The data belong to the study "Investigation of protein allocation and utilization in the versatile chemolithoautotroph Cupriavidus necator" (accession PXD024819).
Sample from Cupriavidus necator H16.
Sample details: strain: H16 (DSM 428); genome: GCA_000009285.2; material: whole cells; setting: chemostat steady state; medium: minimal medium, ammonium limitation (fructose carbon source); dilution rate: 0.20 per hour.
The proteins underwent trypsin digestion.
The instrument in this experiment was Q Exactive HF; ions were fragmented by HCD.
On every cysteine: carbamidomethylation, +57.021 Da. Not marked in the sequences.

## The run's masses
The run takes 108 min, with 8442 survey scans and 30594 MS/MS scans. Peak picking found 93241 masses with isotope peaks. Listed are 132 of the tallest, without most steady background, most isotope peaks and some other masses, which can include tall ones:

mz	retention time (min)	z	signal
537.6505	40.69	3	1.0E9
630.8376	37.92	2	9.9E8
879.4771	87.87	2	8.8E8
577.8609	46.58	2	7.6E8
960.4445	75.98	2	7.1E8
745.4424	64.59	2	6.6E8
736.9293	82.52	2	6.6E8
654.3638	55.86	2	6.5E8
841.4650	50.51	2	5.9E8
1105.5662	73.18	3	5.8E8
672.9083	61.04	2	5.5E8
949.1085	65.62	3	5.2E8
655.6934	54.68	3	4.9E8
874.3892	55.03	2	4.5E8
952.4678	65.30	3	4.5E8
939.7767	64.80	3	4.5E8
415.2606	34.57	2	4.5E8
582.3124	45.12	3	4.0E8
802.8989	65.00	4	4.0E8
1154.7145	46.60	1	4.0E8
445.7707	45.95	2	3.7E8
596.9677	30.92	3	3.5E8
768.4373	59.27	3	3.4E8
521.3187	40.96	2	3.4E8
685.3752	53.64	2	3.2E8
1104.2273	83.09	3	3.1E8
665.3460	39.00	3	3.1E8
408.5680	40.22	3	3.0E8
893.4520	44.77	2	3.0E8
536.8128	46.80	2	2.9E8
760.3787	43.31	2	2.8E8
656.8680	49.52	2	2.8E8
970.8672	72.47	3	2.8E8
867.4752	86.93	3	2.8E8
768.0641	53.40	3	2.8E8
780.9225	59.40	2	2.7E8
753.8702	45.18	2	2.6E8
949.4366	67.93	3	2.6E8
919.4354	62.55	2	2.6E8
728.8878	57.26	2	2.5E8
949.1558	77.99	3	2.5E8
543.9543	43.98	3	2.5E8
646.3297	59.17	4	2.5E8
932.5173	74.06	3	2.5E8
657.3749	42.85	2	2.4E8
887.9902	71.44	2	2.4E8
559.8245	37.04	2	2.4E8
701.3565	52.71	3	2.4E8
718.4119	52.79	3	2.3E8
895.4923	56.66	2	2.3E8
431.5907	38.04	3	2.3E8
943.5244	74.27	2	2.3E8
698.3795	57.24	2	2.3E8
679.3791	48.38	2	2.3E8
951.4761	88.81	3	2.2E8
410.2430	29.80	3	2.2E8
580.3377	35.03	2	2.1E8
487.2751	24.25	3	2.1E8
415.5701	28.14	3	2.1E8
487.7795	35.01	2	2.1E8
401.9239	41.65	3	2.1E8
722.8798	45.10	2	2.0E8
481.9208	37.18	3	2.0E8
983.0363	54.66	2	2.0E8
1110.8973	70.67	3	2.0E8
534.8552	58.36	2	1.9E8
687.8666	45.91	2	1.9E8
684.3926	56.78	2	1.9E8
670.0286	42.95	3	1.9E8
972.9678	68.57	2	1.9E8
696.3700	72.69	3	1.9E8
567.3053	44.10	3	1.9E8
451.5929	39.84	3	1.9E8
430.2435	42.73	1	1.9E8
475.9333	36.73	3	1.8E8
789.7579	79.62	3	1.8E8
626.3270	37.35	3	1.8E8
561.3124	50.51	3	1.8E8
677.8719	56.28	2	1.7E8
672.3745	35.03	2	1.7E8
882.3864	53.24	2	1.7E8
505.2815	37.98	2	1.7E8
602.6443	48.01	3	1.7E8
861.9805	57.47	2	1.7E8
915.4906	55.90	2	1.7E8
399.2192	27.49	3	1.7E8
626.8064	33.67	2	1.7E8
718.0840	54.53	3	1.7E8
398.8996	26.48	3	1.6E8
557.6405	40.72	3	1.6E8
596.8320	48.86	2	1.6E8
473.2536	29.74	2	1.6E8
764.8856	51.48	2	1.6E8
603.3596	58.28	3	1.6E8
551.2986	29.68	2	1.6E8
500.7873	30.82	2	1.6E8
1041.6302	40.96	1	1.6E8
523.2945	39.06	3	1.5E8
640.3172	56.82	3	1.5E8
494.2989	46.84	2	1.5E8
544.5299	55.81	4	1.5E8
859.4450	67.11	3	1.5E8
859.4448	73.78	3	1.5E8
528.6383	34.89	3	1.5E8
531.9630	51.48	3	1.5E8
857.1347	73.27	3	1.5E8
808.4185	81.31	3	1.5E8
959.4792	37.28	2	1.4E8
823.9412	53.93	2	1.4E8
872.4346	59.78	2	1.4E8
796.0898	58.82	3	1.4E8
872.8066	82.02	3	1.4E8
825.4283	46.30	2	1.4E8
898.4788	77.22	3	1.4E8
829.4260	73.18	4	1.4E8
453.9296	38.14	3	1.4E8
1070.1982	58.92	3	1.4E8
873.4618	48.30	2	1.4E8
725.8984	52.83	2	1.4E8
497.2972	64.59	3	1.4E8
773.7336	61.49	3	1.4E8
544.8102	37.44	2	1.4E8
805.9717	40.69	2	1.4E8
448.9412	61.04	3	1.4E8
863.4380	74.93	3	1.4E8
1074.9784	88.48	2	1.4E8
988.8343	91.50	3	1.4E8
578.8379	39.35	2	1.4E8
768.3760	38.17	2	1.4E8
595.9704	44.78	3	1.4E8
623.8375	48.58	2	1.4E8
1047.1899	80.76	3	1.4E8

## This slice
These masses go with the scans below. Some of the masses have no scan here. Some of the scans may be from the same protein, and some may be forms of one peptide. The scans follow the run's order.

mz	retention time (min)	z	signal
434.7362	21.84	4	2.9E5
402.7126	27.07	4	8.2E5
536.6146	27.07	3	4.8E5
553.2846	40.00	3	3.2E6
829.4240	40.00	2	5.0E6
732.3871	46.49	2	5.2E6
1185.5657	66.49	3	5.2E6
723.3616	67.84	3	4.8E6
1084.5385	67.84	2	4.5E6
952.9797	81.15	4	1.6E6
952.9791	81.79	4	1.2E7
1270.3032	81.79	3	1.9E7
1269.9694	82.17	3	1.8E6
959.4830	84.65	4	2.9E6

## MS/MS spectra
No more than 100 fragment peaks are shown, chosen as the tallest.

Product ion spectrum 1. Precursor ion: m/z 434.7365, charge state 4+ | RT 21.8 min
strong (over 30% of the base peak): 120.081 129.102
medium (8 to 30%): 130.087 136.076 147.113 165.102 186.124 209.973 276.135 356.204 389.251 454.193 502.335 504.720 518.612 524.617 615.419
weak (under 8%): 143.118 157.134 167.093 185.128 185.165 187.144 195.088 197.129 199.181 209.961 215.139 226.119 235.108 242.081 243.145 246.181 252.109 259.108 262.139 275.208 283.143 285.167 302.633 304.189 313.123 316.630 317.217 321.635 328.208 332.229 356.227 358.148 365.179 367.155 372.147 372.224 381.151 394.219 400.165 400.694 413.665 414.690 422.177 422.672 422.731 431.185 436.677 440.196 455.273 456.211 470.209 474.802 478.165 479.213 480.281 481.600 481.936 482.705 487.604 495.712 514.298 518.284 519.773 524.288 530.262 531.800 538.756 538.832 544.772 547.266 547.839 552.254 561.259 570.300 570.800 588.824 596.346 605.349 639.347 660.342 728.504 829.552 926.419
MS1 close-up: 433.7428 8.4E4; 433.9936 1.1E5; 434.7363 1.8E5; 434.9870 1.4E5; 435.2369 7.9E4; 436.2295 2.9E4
Ranked matches:
1. FQGGHN(+0.98)AGHTLIIGGKK, 98%
From: Adenylosuccinate synthetase (purA, A0AAE5ZFE8)
Fragment matches:
120.081: immonium F
129.102: y(1)-H2O
615.419: y(6)
502.335: y(5)
389.251: y(4)
147.113: y(1)
130.087: y(1)-NH3
454.193: b(9)(2+)
186.124: internal GK
504.720: b(10)(2+)
276.135: b(2)
487.604: y(15)(3+)
243.145: internal GGK
829.552: y(8)
728.504: y(7)
547.839: y(11)(2+)
372.224: y(4)-NH3
495.712: b(10)-H2O(2+)
197.129: internal TL-H2O
259.108: b(2)-NH3
215.139: internal TL
187.144: internal TL-CO
321.635: b(6)(2+)
561.259: b(11)(2+)
605.349: y(12)(2+)
275.208: y(2)
538.832: y(11)-H2O(2+)
552.254: b(11)-H2O(2+)
356.227: internal IGGK
332.229: y(3)
195.088: internal GH
252.109: internal GGH
381.151: internal GHN(+0.98)A
313.123: b(6)-NH3(2+)
167.093: internal GH-CO
474.802: y(9)-H2O(2+)
596.346: y(12)-H2O(2+)

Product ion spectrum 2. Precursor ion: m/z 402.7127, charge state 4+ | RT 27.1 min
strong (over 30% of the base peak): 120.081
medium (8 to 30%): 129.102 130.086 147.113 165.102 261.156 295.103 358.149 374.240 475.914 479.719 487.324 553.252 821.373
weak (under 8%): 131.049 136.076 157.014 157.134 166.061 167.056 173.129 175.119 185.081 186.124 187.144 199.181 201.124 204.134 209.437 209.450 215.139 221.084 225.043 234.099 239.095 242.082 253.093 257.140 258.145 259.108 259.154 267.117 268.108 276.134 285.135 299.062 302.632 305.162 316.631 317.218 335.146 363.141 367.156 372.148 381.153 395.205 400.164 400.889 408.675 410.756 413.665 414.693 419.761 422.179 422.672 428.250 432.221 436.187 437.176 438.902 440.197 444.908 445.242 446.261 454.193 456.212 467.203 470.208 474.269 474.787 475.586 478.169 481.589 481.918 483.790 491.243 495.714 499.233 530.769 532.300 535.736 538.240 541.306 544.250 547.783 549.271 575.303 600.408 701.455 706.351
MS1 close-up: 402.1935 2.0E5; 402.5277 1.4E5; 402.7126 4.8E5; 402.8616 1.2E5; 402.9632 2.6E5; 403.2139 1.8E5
Compared with scan 1, the neutral mass is about 128.10 Da lighter. Recurring here: scan 1's b(2), b(9)(2+) and y(1). Moved by the same mass: scan 1's y(3) to 204.134 (y(2) here), y(4) to 261.156 (y(3) here), y(5) to 374.240 (y(4) here), y(6) to 487.324 (y(5) here), y(7) to 600.408 (y(6) here).
Ranked matches:
1. FQGGHN(+0.98)AGHTLIIGGK, 98%
From: Adenylosuccinate synthetase (purA, A0AAE5ZFE8)
Fragment matches:
120.081: immonium F
261.156: y(3)
129.102: y(1)-H2O
147.113: y(1)
374.240: y(4)
130.086: y(1)-NH3
487.324: y(5)
204.134: y(2)
701.455: y(7)
600.408: y(6)
483.790: y(10)(2+)
187.144: internal TL-CO
381.153: internal GHN(+0.98)A
276.134: b(2)
410.756: y(8)-H2O(2+)
253.093: internal HN(+0.98)
454.193: b(9)(2+)
474.787: y(10)-H2O(2+)
532.300: y(11)-H2O(2+)
419.761: y(8)(2+)
541.306: y(11)(2+)
259.108: b(2)-NH3
186.124: y(2)-H2O
305.162: a(3)
215.139: internal TL
445.242: y(14)(3+) M+1
444.908: y(14)(3+)
495.714: b(10)-H2O(2+)

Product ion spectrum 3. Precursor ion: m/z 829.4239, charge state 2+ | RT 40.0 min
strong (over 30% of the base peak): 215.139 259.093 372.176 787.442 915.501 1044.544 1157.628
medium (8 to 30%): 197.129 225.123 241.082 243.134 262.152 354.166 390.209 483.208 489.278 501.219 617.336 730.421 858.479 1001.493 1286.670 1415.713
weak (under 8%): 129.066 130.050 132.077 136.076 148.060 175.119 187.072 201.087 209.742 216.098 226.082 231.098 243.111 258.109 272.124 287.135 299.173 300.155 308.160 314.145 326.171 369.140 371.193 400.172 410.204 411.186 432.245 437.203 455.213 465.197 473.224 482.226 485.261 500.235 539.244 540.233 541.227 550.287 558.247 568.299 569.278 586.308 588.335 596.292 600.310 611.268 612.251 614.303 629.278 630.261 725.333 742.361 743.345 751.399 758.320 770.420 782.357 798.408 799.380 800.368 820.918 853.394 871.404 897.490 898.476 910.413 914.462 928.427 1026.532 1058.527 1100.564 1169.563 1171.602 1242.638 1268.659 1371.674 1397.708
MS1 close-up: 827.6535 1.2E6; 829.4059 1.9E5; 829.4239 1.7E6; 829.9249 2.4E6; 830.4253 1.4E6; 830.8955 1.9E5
Ranked matches:
1. EIEELEGAGLQVQSR, 99%
From: Adenylosuccinate synthetase (purA, A0AAE5ZFE8)
Fragment matches:
915.501: y(9)
1044.544: y(10)
787.442: y(7)
259.093: internal EE
215.139: a(2)
1157.628: y(11)
372.176: b(3)
243.134: b(2)
354.166: b(3)-H2O
501.219: b(4)
617.336: y(5)
483.208: b(4)-H2O
858.479: y(8)
390.209: y(3)
225.123: b(2)-H2O
489.278: y(4)
1286.670: y(12)
730.421: y(6)
241.082: internal EE-H2O
262.152: y(2)
1415.713: y(13)
614.303: b(5)
175.119: y(1)
1026.532: y(10)-H2O
596.292: b(5)-H2O
586.308: a(5)
898.476: y(9)-NH3
300.155: internal LEG
485.261: internal IEEL
473.224: a(4)
928.427: b(9)
743.345: b(6)
871.404: b(8)
129.066: internal GA
725.333: b(6)-H2O
800.368: b(7)
231.098: internal EE-CO
258.109: internal EGA
770.420: y(7)-NH3
897.490: y(9)-H2O
782.357: b(7)-H2O
1169.563: b(11)
371.193: internal LEGA
600.310: y(5)-NH3
853.394: b(8)-H2O
187.072: internal EG
299.173: internal GLQ
1397.708: y(13)-H2O
910.413: b(9)-H2O
820.918: precursor-NH3(2+)
Likely interfering peptide: TNAEAAVSYYGVGIDK/2 at m/z 829.40, with b(2) 216.098, b(3) 287.135, y(4) 432.245, y(6) 588.335, y(7) 751.399, y(8) 914.462, y(9) 1001.493, y(10) 1100.564, y(11) 1171.602, y(12) 1242.638, y(13) 1371.674

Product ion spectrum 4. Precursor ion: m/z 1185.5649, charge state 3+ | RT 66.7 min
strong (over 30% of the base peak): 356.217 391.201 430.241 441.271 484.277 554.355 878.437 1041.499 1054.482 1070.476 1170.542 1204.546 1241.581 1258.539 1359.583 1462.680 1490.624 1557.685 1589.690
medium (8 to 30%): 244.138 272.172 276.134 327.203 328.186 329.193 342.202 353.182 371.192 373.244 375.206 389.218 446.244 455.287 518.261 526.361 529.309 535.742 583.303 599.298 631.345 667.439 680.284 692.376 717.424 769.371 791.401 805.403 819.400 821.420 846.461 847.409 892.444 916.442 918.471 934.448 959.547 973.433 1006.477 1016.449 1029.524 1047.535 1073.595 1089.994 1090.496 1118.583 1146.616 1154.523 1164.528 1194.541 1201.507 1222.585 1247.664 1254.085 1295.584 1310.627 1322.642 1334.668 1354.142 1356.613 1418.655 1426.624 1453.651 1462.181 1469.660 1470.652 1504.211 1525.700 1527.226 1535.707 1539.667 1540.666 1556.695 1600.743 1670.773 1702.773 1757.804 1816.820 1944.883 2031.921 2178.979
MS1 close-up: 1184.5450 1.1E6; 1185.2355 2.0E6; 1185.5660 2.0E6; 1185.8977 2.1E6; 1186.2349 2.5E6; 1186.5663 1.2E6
Ranked matches: unknown
Seems to contain ions of: IELQFSESLVTQFSGANLVMTGMPGM(+15.99)ADHAPMK/3 at m/z 1185.23, with b(3) 356.217, y(3) 375.206, y(4) 446.244, b(4) 484.277, y(5) 583.303, b(5) 631.345, y(7) 769.371, b(8) 934.448, b(9) 1047.535, y(10) 1070.476, y(12) 1258.539, y(13) 1359.583, y(14) 1490.624, y(15) 1589.690, y(16) 1702.773, y(17) 1816.820, y(19) 1944.883, y(20) 2031.921, y(21) 2178.979

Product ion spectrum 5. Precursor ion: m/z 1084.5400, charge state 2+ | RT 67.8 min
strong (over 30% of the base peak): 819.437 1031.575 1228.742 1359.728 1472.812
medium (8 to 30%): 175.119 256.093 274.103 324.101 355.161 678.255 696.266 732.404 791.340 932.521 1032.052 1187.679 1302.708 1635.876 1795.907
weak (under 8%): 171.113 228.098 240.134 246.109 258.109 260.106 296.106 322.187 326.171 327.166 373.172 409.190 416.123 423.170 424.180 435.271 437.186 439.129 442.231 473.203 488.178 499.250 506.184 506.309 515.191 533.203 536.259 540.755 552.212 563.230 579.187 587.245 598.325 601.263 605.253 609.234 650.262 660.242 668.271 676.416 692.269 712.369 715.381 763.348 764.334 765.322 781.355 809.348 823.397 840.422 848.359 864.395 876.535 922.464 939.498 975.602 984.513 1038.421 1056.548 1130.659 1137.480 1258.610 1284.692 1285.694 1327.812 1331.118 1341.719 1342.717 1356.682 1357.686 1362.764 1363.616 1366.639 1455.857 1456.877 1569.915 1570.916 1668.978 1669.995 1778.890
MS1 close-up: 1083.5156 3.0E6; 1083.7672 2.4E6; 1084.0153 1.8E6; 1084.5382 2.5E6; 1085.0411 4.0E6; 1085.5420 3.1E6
Ranked matches:
1. DGTVCYIGN(+0.98)GVVLSPEALFR, 99%
From: Adenylosuccinate synthetase (purA, A0AAE5ZFE8)
Fragment matches:
1359.728: y(13)
1472.812: y(14)
819.437: y(7)
732.404: y(6)
1187.679: y(11)
932.521: y(8)
1302.708: y(12)
1635.876: y(15)
678.255: b(6)-H2O
355.161: b(4)-H2O
256.093: b(3)-H2O
274.103: b(3)
324.101: internal CY
1795.907: y(16)
696.266: b(6)
791.340: b(7)-H2O
175.119: y(1)
437.186: internal CYI
1130.659: y(10)
296.106: internal CY-CO
506.309: y(4)
515.191: b(5)-H2O
322.187: y(2)
533.203: b(5)
373.172: b(4)
260.106: internal VC
809.348: b(7)
423.170: internal VCY
1342.717: y(13)-H2O M+1
1341.719: y(13)-H2O
435.271: y(3)
668.271: a(6)
781.355: a(7)
848.359: b(8)-H2O
1137.480: b(11)
171.113: internal IG
246.109: a(3)
1038.421: b(10)
1285.694: y(12)-H2O M+1
1778.890: y(16)-NH3
1284.692: y(12)-H2O
715.381: y(6)-NH3

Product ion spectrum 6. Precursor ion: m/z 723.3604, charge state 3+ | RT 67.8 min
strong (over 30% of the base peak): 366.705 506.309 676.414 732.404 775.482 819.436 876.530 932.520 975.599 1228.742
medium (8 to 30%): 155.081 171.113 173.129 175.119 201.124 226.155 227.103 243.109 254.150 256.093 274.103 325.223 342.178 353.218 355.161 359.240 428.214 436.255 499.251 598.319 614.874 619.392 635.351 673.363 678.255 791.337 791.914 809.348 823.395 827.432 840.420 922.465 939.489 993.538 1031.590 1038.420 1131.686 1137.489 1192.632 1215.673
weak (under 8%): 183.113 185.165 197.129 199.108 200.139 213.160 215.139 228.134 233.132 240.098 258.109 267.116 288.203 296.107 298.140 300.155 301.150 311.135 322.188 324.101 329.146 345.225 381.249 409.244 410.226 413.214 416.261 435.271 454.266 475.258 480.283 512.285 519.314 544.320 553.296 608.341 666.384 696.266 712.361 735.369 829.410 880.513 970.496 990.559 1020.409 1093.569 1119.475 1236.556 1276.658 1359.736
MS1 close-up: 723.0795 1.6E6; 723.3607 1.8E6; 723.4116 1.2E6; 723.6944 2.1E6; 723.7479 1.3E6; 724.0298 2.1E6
The same neutral mass as scan 5, in a different charge state and at about the same time. Shared peaks include that scan's y(1), y(2), y(3), y(4), y(6), y(7), y(8) and y(13).
Ranked matches:
1. DGTVCYIGN(+0.98)GVVLSPEALFR, 95%
From: Adenylosuccinate synthetase (purA, A0AAE5ZFE8)
Fragment matches:
732.404: y(6)
819.436: y(7)
932.520: y(8)
506.309: y(4)
366.705: y(6)(2+)
1031.590: y(9)
175.119: y(1)
355.161: b(4)-H2O
1137.489: b(11)
256.093: b(3)-H2O
635.351: y(5)
274.103: b(3)
809.348: b(7)
1038.420: b(10)
791.337: b(7)-H2O
678.255: b(6)-H2O
696.266: b(6)
1119.475: b(11)-H2O
1020.409: b(10)-H2O
1359.736: y(13)
329.146: internal GN(+0.98)GV
1236.556: b(12)
410.226: y(7)(2+)
322.188: y(2)
298.140: internal PEA
435.271: y(3)

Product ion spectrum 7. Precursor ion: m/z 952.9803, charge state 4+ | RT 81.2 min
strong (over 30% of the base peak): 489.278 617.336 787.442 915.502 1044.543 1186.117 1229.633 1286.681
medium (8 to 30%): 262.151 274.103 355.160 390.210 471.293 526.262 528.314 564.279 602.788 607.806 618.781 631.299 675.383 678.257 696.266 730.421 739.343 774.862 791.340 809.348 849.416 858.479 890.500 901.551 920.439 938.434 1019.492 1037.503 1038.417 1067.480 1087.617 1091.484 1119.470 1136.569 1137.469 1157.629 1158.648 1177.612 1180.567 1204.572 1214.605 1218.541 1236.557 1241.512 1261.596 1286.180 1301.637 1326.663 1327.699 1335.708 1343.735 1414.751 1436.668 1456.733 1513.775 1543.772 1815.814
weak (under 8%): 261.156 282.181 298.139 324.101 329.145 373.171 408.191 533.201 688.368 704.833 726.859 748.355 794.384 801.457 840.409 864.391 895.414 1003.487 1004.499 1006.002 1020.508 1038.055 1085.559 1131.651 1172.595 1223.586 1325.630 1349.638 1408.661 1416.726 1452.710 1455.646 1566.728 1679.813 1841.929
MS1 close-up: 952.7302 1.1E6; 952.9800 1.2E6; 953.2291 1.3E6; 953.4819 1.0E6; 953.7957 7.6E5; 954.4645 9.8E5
Ranked matches:
1. DGTVCYIGN(+0.98)GVVLSPEALFREIEELEGAGLQVQSR via the M+2 peak, 90%
From: Adenylosuccinate synthetase (purA, A0AAE5ZFE8)
Fragment matches:
787.442: y(7)
915.502: y(9)
1186.117: y(21)(2+)
617.336: y(5)
1286.681: y(12)
1229.633: y(22)(2+)
1044.543: y(10)
489.278: y(4)
730.421: y(6)
1236.557: b(12)
390.210: y(3)
1286.180: y(23)(2+)
858.479: y(8)
274.103: b(3)
262.151: y(2)
809.348: b(7)
791.340: b(7)-H2O
355.160: b(4)-H2O
1335.708: y(24)(2+)
1038.417: b(10)
1119.470: b(11)-H2O
1218.541: b(12)-H2O
696.266: b(6)
1436.668: b(14)
678.257: b(6)-H2O
1177.612: y(21)-NH3(2+)
1157.629: y(11)
1349.638: b(13)
373.171: b(4)
298.139: internal PEA
533.201: b(5)
324.101: internal CY
1325.630: b(24)(2+)
329.145: internal GN(+0.98)GV

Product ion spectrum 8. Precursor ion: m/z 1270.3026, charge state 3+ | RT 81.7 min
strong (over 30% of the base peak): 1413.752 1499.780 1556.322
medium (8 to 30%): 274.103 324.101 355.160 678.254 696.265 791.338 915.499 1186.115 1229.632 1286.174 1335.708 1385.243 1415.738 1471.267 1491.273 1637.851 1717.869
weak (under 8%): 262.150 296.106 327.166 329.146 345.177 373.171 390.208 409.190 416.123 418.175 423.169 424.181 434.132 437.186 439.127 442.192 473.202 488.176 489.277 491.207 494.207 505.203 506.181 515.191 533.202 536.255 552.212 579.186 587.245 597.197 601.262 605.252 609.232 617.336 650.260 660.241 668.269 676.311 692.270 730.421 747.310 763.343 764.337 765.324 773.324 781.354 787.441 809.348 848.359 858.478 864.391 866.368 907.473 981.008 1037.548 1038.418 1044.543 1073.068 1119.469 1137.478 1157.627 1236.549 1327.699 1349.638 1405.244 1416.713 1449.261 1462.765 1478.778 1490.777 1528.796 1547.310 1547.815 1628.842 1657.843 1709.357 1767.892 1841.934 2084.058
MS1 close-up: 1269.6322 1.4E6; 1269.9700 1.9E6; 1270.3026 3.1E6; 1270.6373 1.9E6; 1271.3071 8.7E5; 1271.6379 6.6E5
Ranked matches:
1. DGTVCYIGN(+0.98)GVVLSPEALFREIEELEGAGLQVQSR via the M+2 peak, 90%
From: Adenylosuccinate synthetase (purA, A0AAE5ZFE8)
Fragment matches:
1499.780: y(28)(2+)
1413.752: y(26)(2+)
1556.322: y(29)(2+)
1335.708: y(24)(2+)
1471.267: y(27)(2+)
1229.632: y(22)(2+)
1186.115: y(21)(2+)
1286.174: y(23)(2+)
678.254: b(6)-H2O
1637.851: y(30)(2+)
915.499: y(9)
1717.869: y(31)(2+)
696.265: b(6)
355.160: b(4)-H2O
274.103: b(3)
791.338: b(7)-H2O
1491.273: y(28)-NH3(2+)
324.101: internal CY
1385.243: y(25)(2+)
1044.543: y(10)
787.441: y(7)
809.348: b(7)
515.191: b(5)-H2O
437.186: internal CYI
533.202: b(5)
296.106: internal CY-CO
373.171: b(4)
1490.777: y(28)-H2O(2+)
1157.627: y(11)
1073.068: y(19)(2+)
1709.357: b(32)(2+)
1547.815: y(29)-NH3(2+)
1462.765: y(27)-NH3(2+)
423.169: internal VCY
781.354: a(7)
848.359: b(8)-H2O
668.269: a(6)
1137.478: b(11)
866.368: b(8)
617.336: y(5)
981.008: y(17)(2+)
1528.796: y(14)
858.478: y(8)
390.208: y(3)
489.277: y(4)
1236.549: b(12)
907.473: y(16)(2+)
1037.548: y(18)(2+)
1038.418: b(10)
1657.843: y(15)
262.150: y(2)
345.177: a(4)
730.421: y(6)
1405.244: y(26)-NH3(2+)
1547.310: y(29)-H2O(2+)
418.175: internal GTVC
1119.469: b(11)-H2O
1628.842: y(30)-H2O(2+)
329.146: internal GN(+0.98)GV
494.207: internal CYIG
536.255: internal VCYI
505.203: a(5)
1349.638: b(13)

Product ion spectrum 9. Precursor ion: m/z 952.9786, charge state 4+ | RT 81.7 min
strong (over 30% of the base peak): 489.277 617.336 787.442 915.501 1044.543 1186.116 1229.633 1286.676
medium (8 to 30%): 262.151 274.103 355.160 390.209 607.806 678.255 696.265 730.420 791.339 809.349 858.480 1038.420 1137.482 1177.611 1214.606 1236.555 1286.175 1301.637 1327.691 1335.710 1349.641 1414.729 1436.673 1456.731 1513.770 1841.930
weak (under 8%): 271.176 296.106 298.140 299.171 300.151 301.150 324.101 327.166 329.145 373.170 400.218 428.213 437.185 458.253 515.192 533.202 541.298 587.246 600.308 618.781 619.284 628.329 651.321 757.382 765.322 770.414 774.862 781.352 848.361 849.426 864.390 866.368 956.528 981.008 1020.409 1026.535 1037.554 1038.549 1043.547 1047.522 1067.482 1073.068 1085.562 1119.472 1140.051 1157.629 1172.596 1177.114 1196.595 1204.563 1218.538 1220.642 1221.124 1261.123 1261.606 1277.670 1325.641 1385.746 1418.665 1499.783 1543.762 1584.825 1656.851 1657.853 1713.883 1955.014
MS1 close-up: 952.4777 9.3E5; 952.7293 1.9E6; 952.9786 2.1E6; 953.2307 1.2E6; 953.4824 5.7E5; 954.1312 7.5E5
Ranked matches:
1. DGTVCYIGN(+0.98)GVVLSPEALFREIEELEGAGLQVQSR via the M+2 peak, 90%
From: Adenylosuccinate synthetase (purA, A0AAE5ZFE8)
Fragment matches:
787.442: y(7)
915.501: y(9)
1186.116: y(21)(2+)
617.336: y(5)
1044.543: y(10)
489.277: y(4)
1286.676: y(12)
1229.633: y(22)(2+)
730.420: y(6)
1137.482: b(11)
390.209: y(3)
1236.555: b(12)
858.480: y(8)
1286.175: y(23)(2+)
809.349: b(7)
262.151: y(2)
791.339: b(7)-H2O
355.160: b(4)-H2O
274.103: b(3)
696.265: b(6)
678.255: b(6)-H2O
1038.420: b(10)
1335.710: y(24)(2+)
1349.641: b(13)
1436.673: b(14)
1177.611: y(21)-NH3(2+)
515.192: b(5)-H2O
1073.068: y(19)(2+)
1157.629: y(11)
324.101: internal CY
1325.641: b(24)(2+)
1119.472: b(11)-H2O
373.170: b(4)
437.185: internal CYI
1221.124: y(22)-NH3(2+)
1218.538: b(12)-H2O
299.171: internal GLQ
866.368: b(8)
1140.051: b(21)(2+)
848.361: b(8)-H2O
298.140: internal PEA
533.202: b(5)
1418.665: b(14)-H2O
1499.783: y(28)(2+)
981.008: y(17)(2+)
329.145: internal GN(+0.98)GV
600.308: y(5)-NH3
1020.409: b(10)-H2O
1037.554: y(18)(2+)
1277.670: y(23)-NH3(2+)
1657.853: y(15)
1177.114: y(21)-H2O(2+)
296.106: internal CY-CO
770.414: y(7)-NH3
781.352: a(7)
1261.123: b(23)(2+)
1026.535: y(10)-H2O
1196.595: b(22)(2+)
458.253: y(9)(2+)

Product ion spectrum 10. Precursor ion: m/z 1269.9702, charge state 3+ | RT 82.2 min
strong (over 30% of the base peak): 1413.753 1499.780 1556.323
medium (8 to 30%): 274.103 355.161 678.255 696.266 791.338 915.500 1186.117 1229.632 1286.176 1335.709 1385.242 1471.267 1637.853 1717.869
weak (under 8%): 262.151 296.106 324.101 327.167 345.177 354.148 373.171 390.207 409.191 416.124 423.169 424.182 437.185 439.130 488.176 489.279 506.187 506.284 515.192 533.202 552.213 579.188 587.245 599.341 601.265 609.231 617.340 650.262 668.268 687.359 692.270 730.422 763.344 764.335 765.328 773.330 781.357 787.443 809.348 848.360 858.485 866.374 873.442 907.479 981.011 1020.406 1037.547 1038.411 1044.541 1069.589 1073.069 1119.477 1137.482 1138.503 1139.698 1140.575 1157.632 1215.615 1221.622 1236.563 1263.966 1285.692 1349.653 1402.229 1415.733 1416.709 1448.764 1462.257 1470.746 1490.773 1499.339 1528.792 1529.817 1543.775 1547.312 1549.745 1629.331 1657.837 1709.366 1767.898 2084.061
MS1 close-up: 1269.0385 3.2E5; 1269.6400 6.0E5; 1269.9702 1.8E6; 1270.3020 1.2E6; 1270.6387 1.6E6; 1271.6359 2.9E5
Ranked matches:
1. DGTVCYIGN(+0.98)GVVLSPEALFREIEELEGAGLQVQSR via the M+1 peak, 90%
From: Adenylosuccinate synthetase (purA, A0AAE5ZFE8)
Fragment matches:
1499.780: y(28)(2+)
1413.753: y(26)(2+)
1556.323: y(29)(2+)
1335.709: y(24)(2+)
1471.267: y(27)(2+)
1229.632: y(22)(2+)
1286.176: y(23)(2+)
1186.117: y(21)(2+)
1637.853: y(30)(2+)
678.255: b(6)-H2O
915.500: y(9)
1717.869: y(31)(2+)
1385.242: y(25)(2+)
355.161: b(4)-H2O
274.103: b(3)
696.266: b(6)
791.338: b(7)-H2O
1044.541: y(10)
324.101: internal CY
809.348: b(7)
515.192: b(5)-H2O
787.443: y(7)
1157.632: y(11)
437.185: internal CYI
1490.773: y(28)-H2O(2+)
533.202: b(5)
373.171: b(4)
1709.366: b(32)(2+)
296.106: internal CY-CO
423.169: internal VCY
1073.069: y(19)(2+)
866.374: b(8)
848.360: b(8)-H2O
668.268: a(6)
617.340: y(5)
1137.482: b(11)
1528.792: y(14)
1038.411: b(10)
1462.257: y(27)-H2O(2+)
858.485: y(8)
390.207: y(3)
345.177: a(4)
1236.563: b(12)
489.279: y(4)
1037.547: y(18)(2+)
781.357: a(7)
981.011: y(17)(2+)
1547.312: y(29)-H2O(2+)
1349.653: b(13)
1119.477: b(11)-H2O
1020.406: b(10)-H2O
730.422: y(6)
1657.837: y(15)
1629.331: y(30)-NH3(2+)
907.479: y(16)(2+)
1263.966: precursor-NH3(3+)
262.151: y(2)

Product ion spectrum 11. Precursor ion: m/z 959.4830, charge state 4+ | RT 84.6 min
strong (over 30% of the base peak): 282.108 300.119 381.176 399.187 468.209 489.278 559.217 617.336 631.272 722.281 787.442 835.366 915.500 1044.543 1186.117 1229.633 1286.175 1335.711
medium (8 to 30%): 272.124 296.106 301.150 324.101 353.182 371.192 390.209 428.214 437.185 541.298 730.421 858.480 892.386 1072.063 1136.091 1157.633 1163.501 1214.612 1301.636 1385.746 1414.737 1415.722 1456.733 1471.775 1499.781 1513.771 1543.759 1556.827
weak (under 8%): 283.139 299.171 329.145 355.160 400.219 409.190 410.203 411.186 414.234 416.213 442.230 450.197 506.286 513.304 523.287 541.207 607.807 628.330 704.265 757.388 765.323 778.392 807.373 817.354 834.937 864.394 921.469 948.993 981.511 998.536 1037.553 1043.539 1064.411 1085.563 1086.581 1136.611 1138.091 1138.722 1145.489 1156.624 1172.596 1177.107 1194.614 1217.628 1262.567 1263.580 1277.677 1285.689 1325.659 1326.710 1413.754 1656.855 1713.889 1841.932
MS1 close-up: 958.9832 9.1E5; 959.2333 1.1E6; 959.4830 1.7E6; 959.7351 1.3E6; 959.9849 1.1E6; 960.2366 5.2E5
Compared with scan 3, this peptide measures about 2177.07 Da heavier. Recurring here: that scan's y(5), y(6), y(7), y(8), y(9), y(10), y(11) and y(13).
Ranked matches:
1. EGTICYIGN(+0.98)GVVLSPEALFREIEELEGAGLQVQSR, 95%
From: a variant or close relative of Adenylosuccinate synthetase (purA, A0AAE5ZFE8)
Fragment matches:
787.442: y(7)
1186.117: y(21)(2+)
915.500: y(9)
1229.633: y(22)(2+)
617.336: y(5)
1286.175: y(23)(2+)
1044.543: y(10)
1335.711: y(24)(2+)
489.278: y(4)
730.421: y(6)
1499.781: y(28)(2+)
324.101: internal CY
858.480: y(8)
390.209: y(3)
272.124: internal N(+0.98)GV
296.106: internal CY-CO
437.185: internal ICY
1415.722: y(13)
371.192: internal N(+0.98)GVV
1157.633: y(11)
1543.759: b(15)-H2O
329.145: internal GN(+0.98)GV
1413.754: y(26)(2+)
1037.553: y(18)(2+)
299.171: internal GLQ
1326.710: y(24)-H2O(2+)
1177.107: y(21)-H2O(2+)

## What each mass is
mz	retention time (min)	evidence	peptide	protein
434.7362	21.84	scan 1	FQGGHN(+0.98)AGHTLIIGGKK	purA
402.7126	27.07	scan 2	FQGGHN(+0.98)AGHTLIIGGK	purA
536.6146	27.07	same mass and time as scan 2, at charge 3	FQGGHN(+0.98)AGHTLIIGGK	purA
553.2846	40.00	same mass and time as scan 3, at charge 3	EIEELEGAGLQVQSR	purA
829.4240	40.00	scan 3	EIEELEGAGLQVQSR	purA
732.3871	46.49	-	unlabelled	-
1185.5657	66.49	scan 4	unlabelled	-
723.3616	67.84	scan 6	DGTVCYIGN(+0.98)GVVLSPEALFR	purA
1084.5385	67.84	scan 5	DGTVCYIGN(+0.98)GVVLSPEALFR	purA
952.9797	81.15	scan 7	DGTVCYIGN(+0.98)GVVLSPEALFREIEELEGAGLQVQSR via the M+2 peak	purA
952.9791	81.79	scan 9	DGTVCYIGN(+0.98)GVVLSPEALFREIEELEGAGLQVQSR via the M+2 peak	purA
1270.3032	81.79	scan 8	DGTVCYIGN(+0.98)GVVLSPEALFREIEELEGAGLQVQSR via the M+2 peak	purA
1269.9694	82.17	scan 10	DGTVCYIGN(+0.98)GVVLSPEALFREIEELEGAGLQVQSR via the M+1 peak	purA
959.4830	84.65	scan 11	EGTICYIGN(+0.98)GVVLSPEALFREIEELEGAGLQVQSR	a variant or close relative of purA

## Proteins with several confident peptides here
- Scans 1, 2, 3, 5, 6, 7, 8, 9, 10 and 11: 6 peptides of Adenylosuccinate synthetase (purA, A0AAE5ZFE8) or of its close relatives.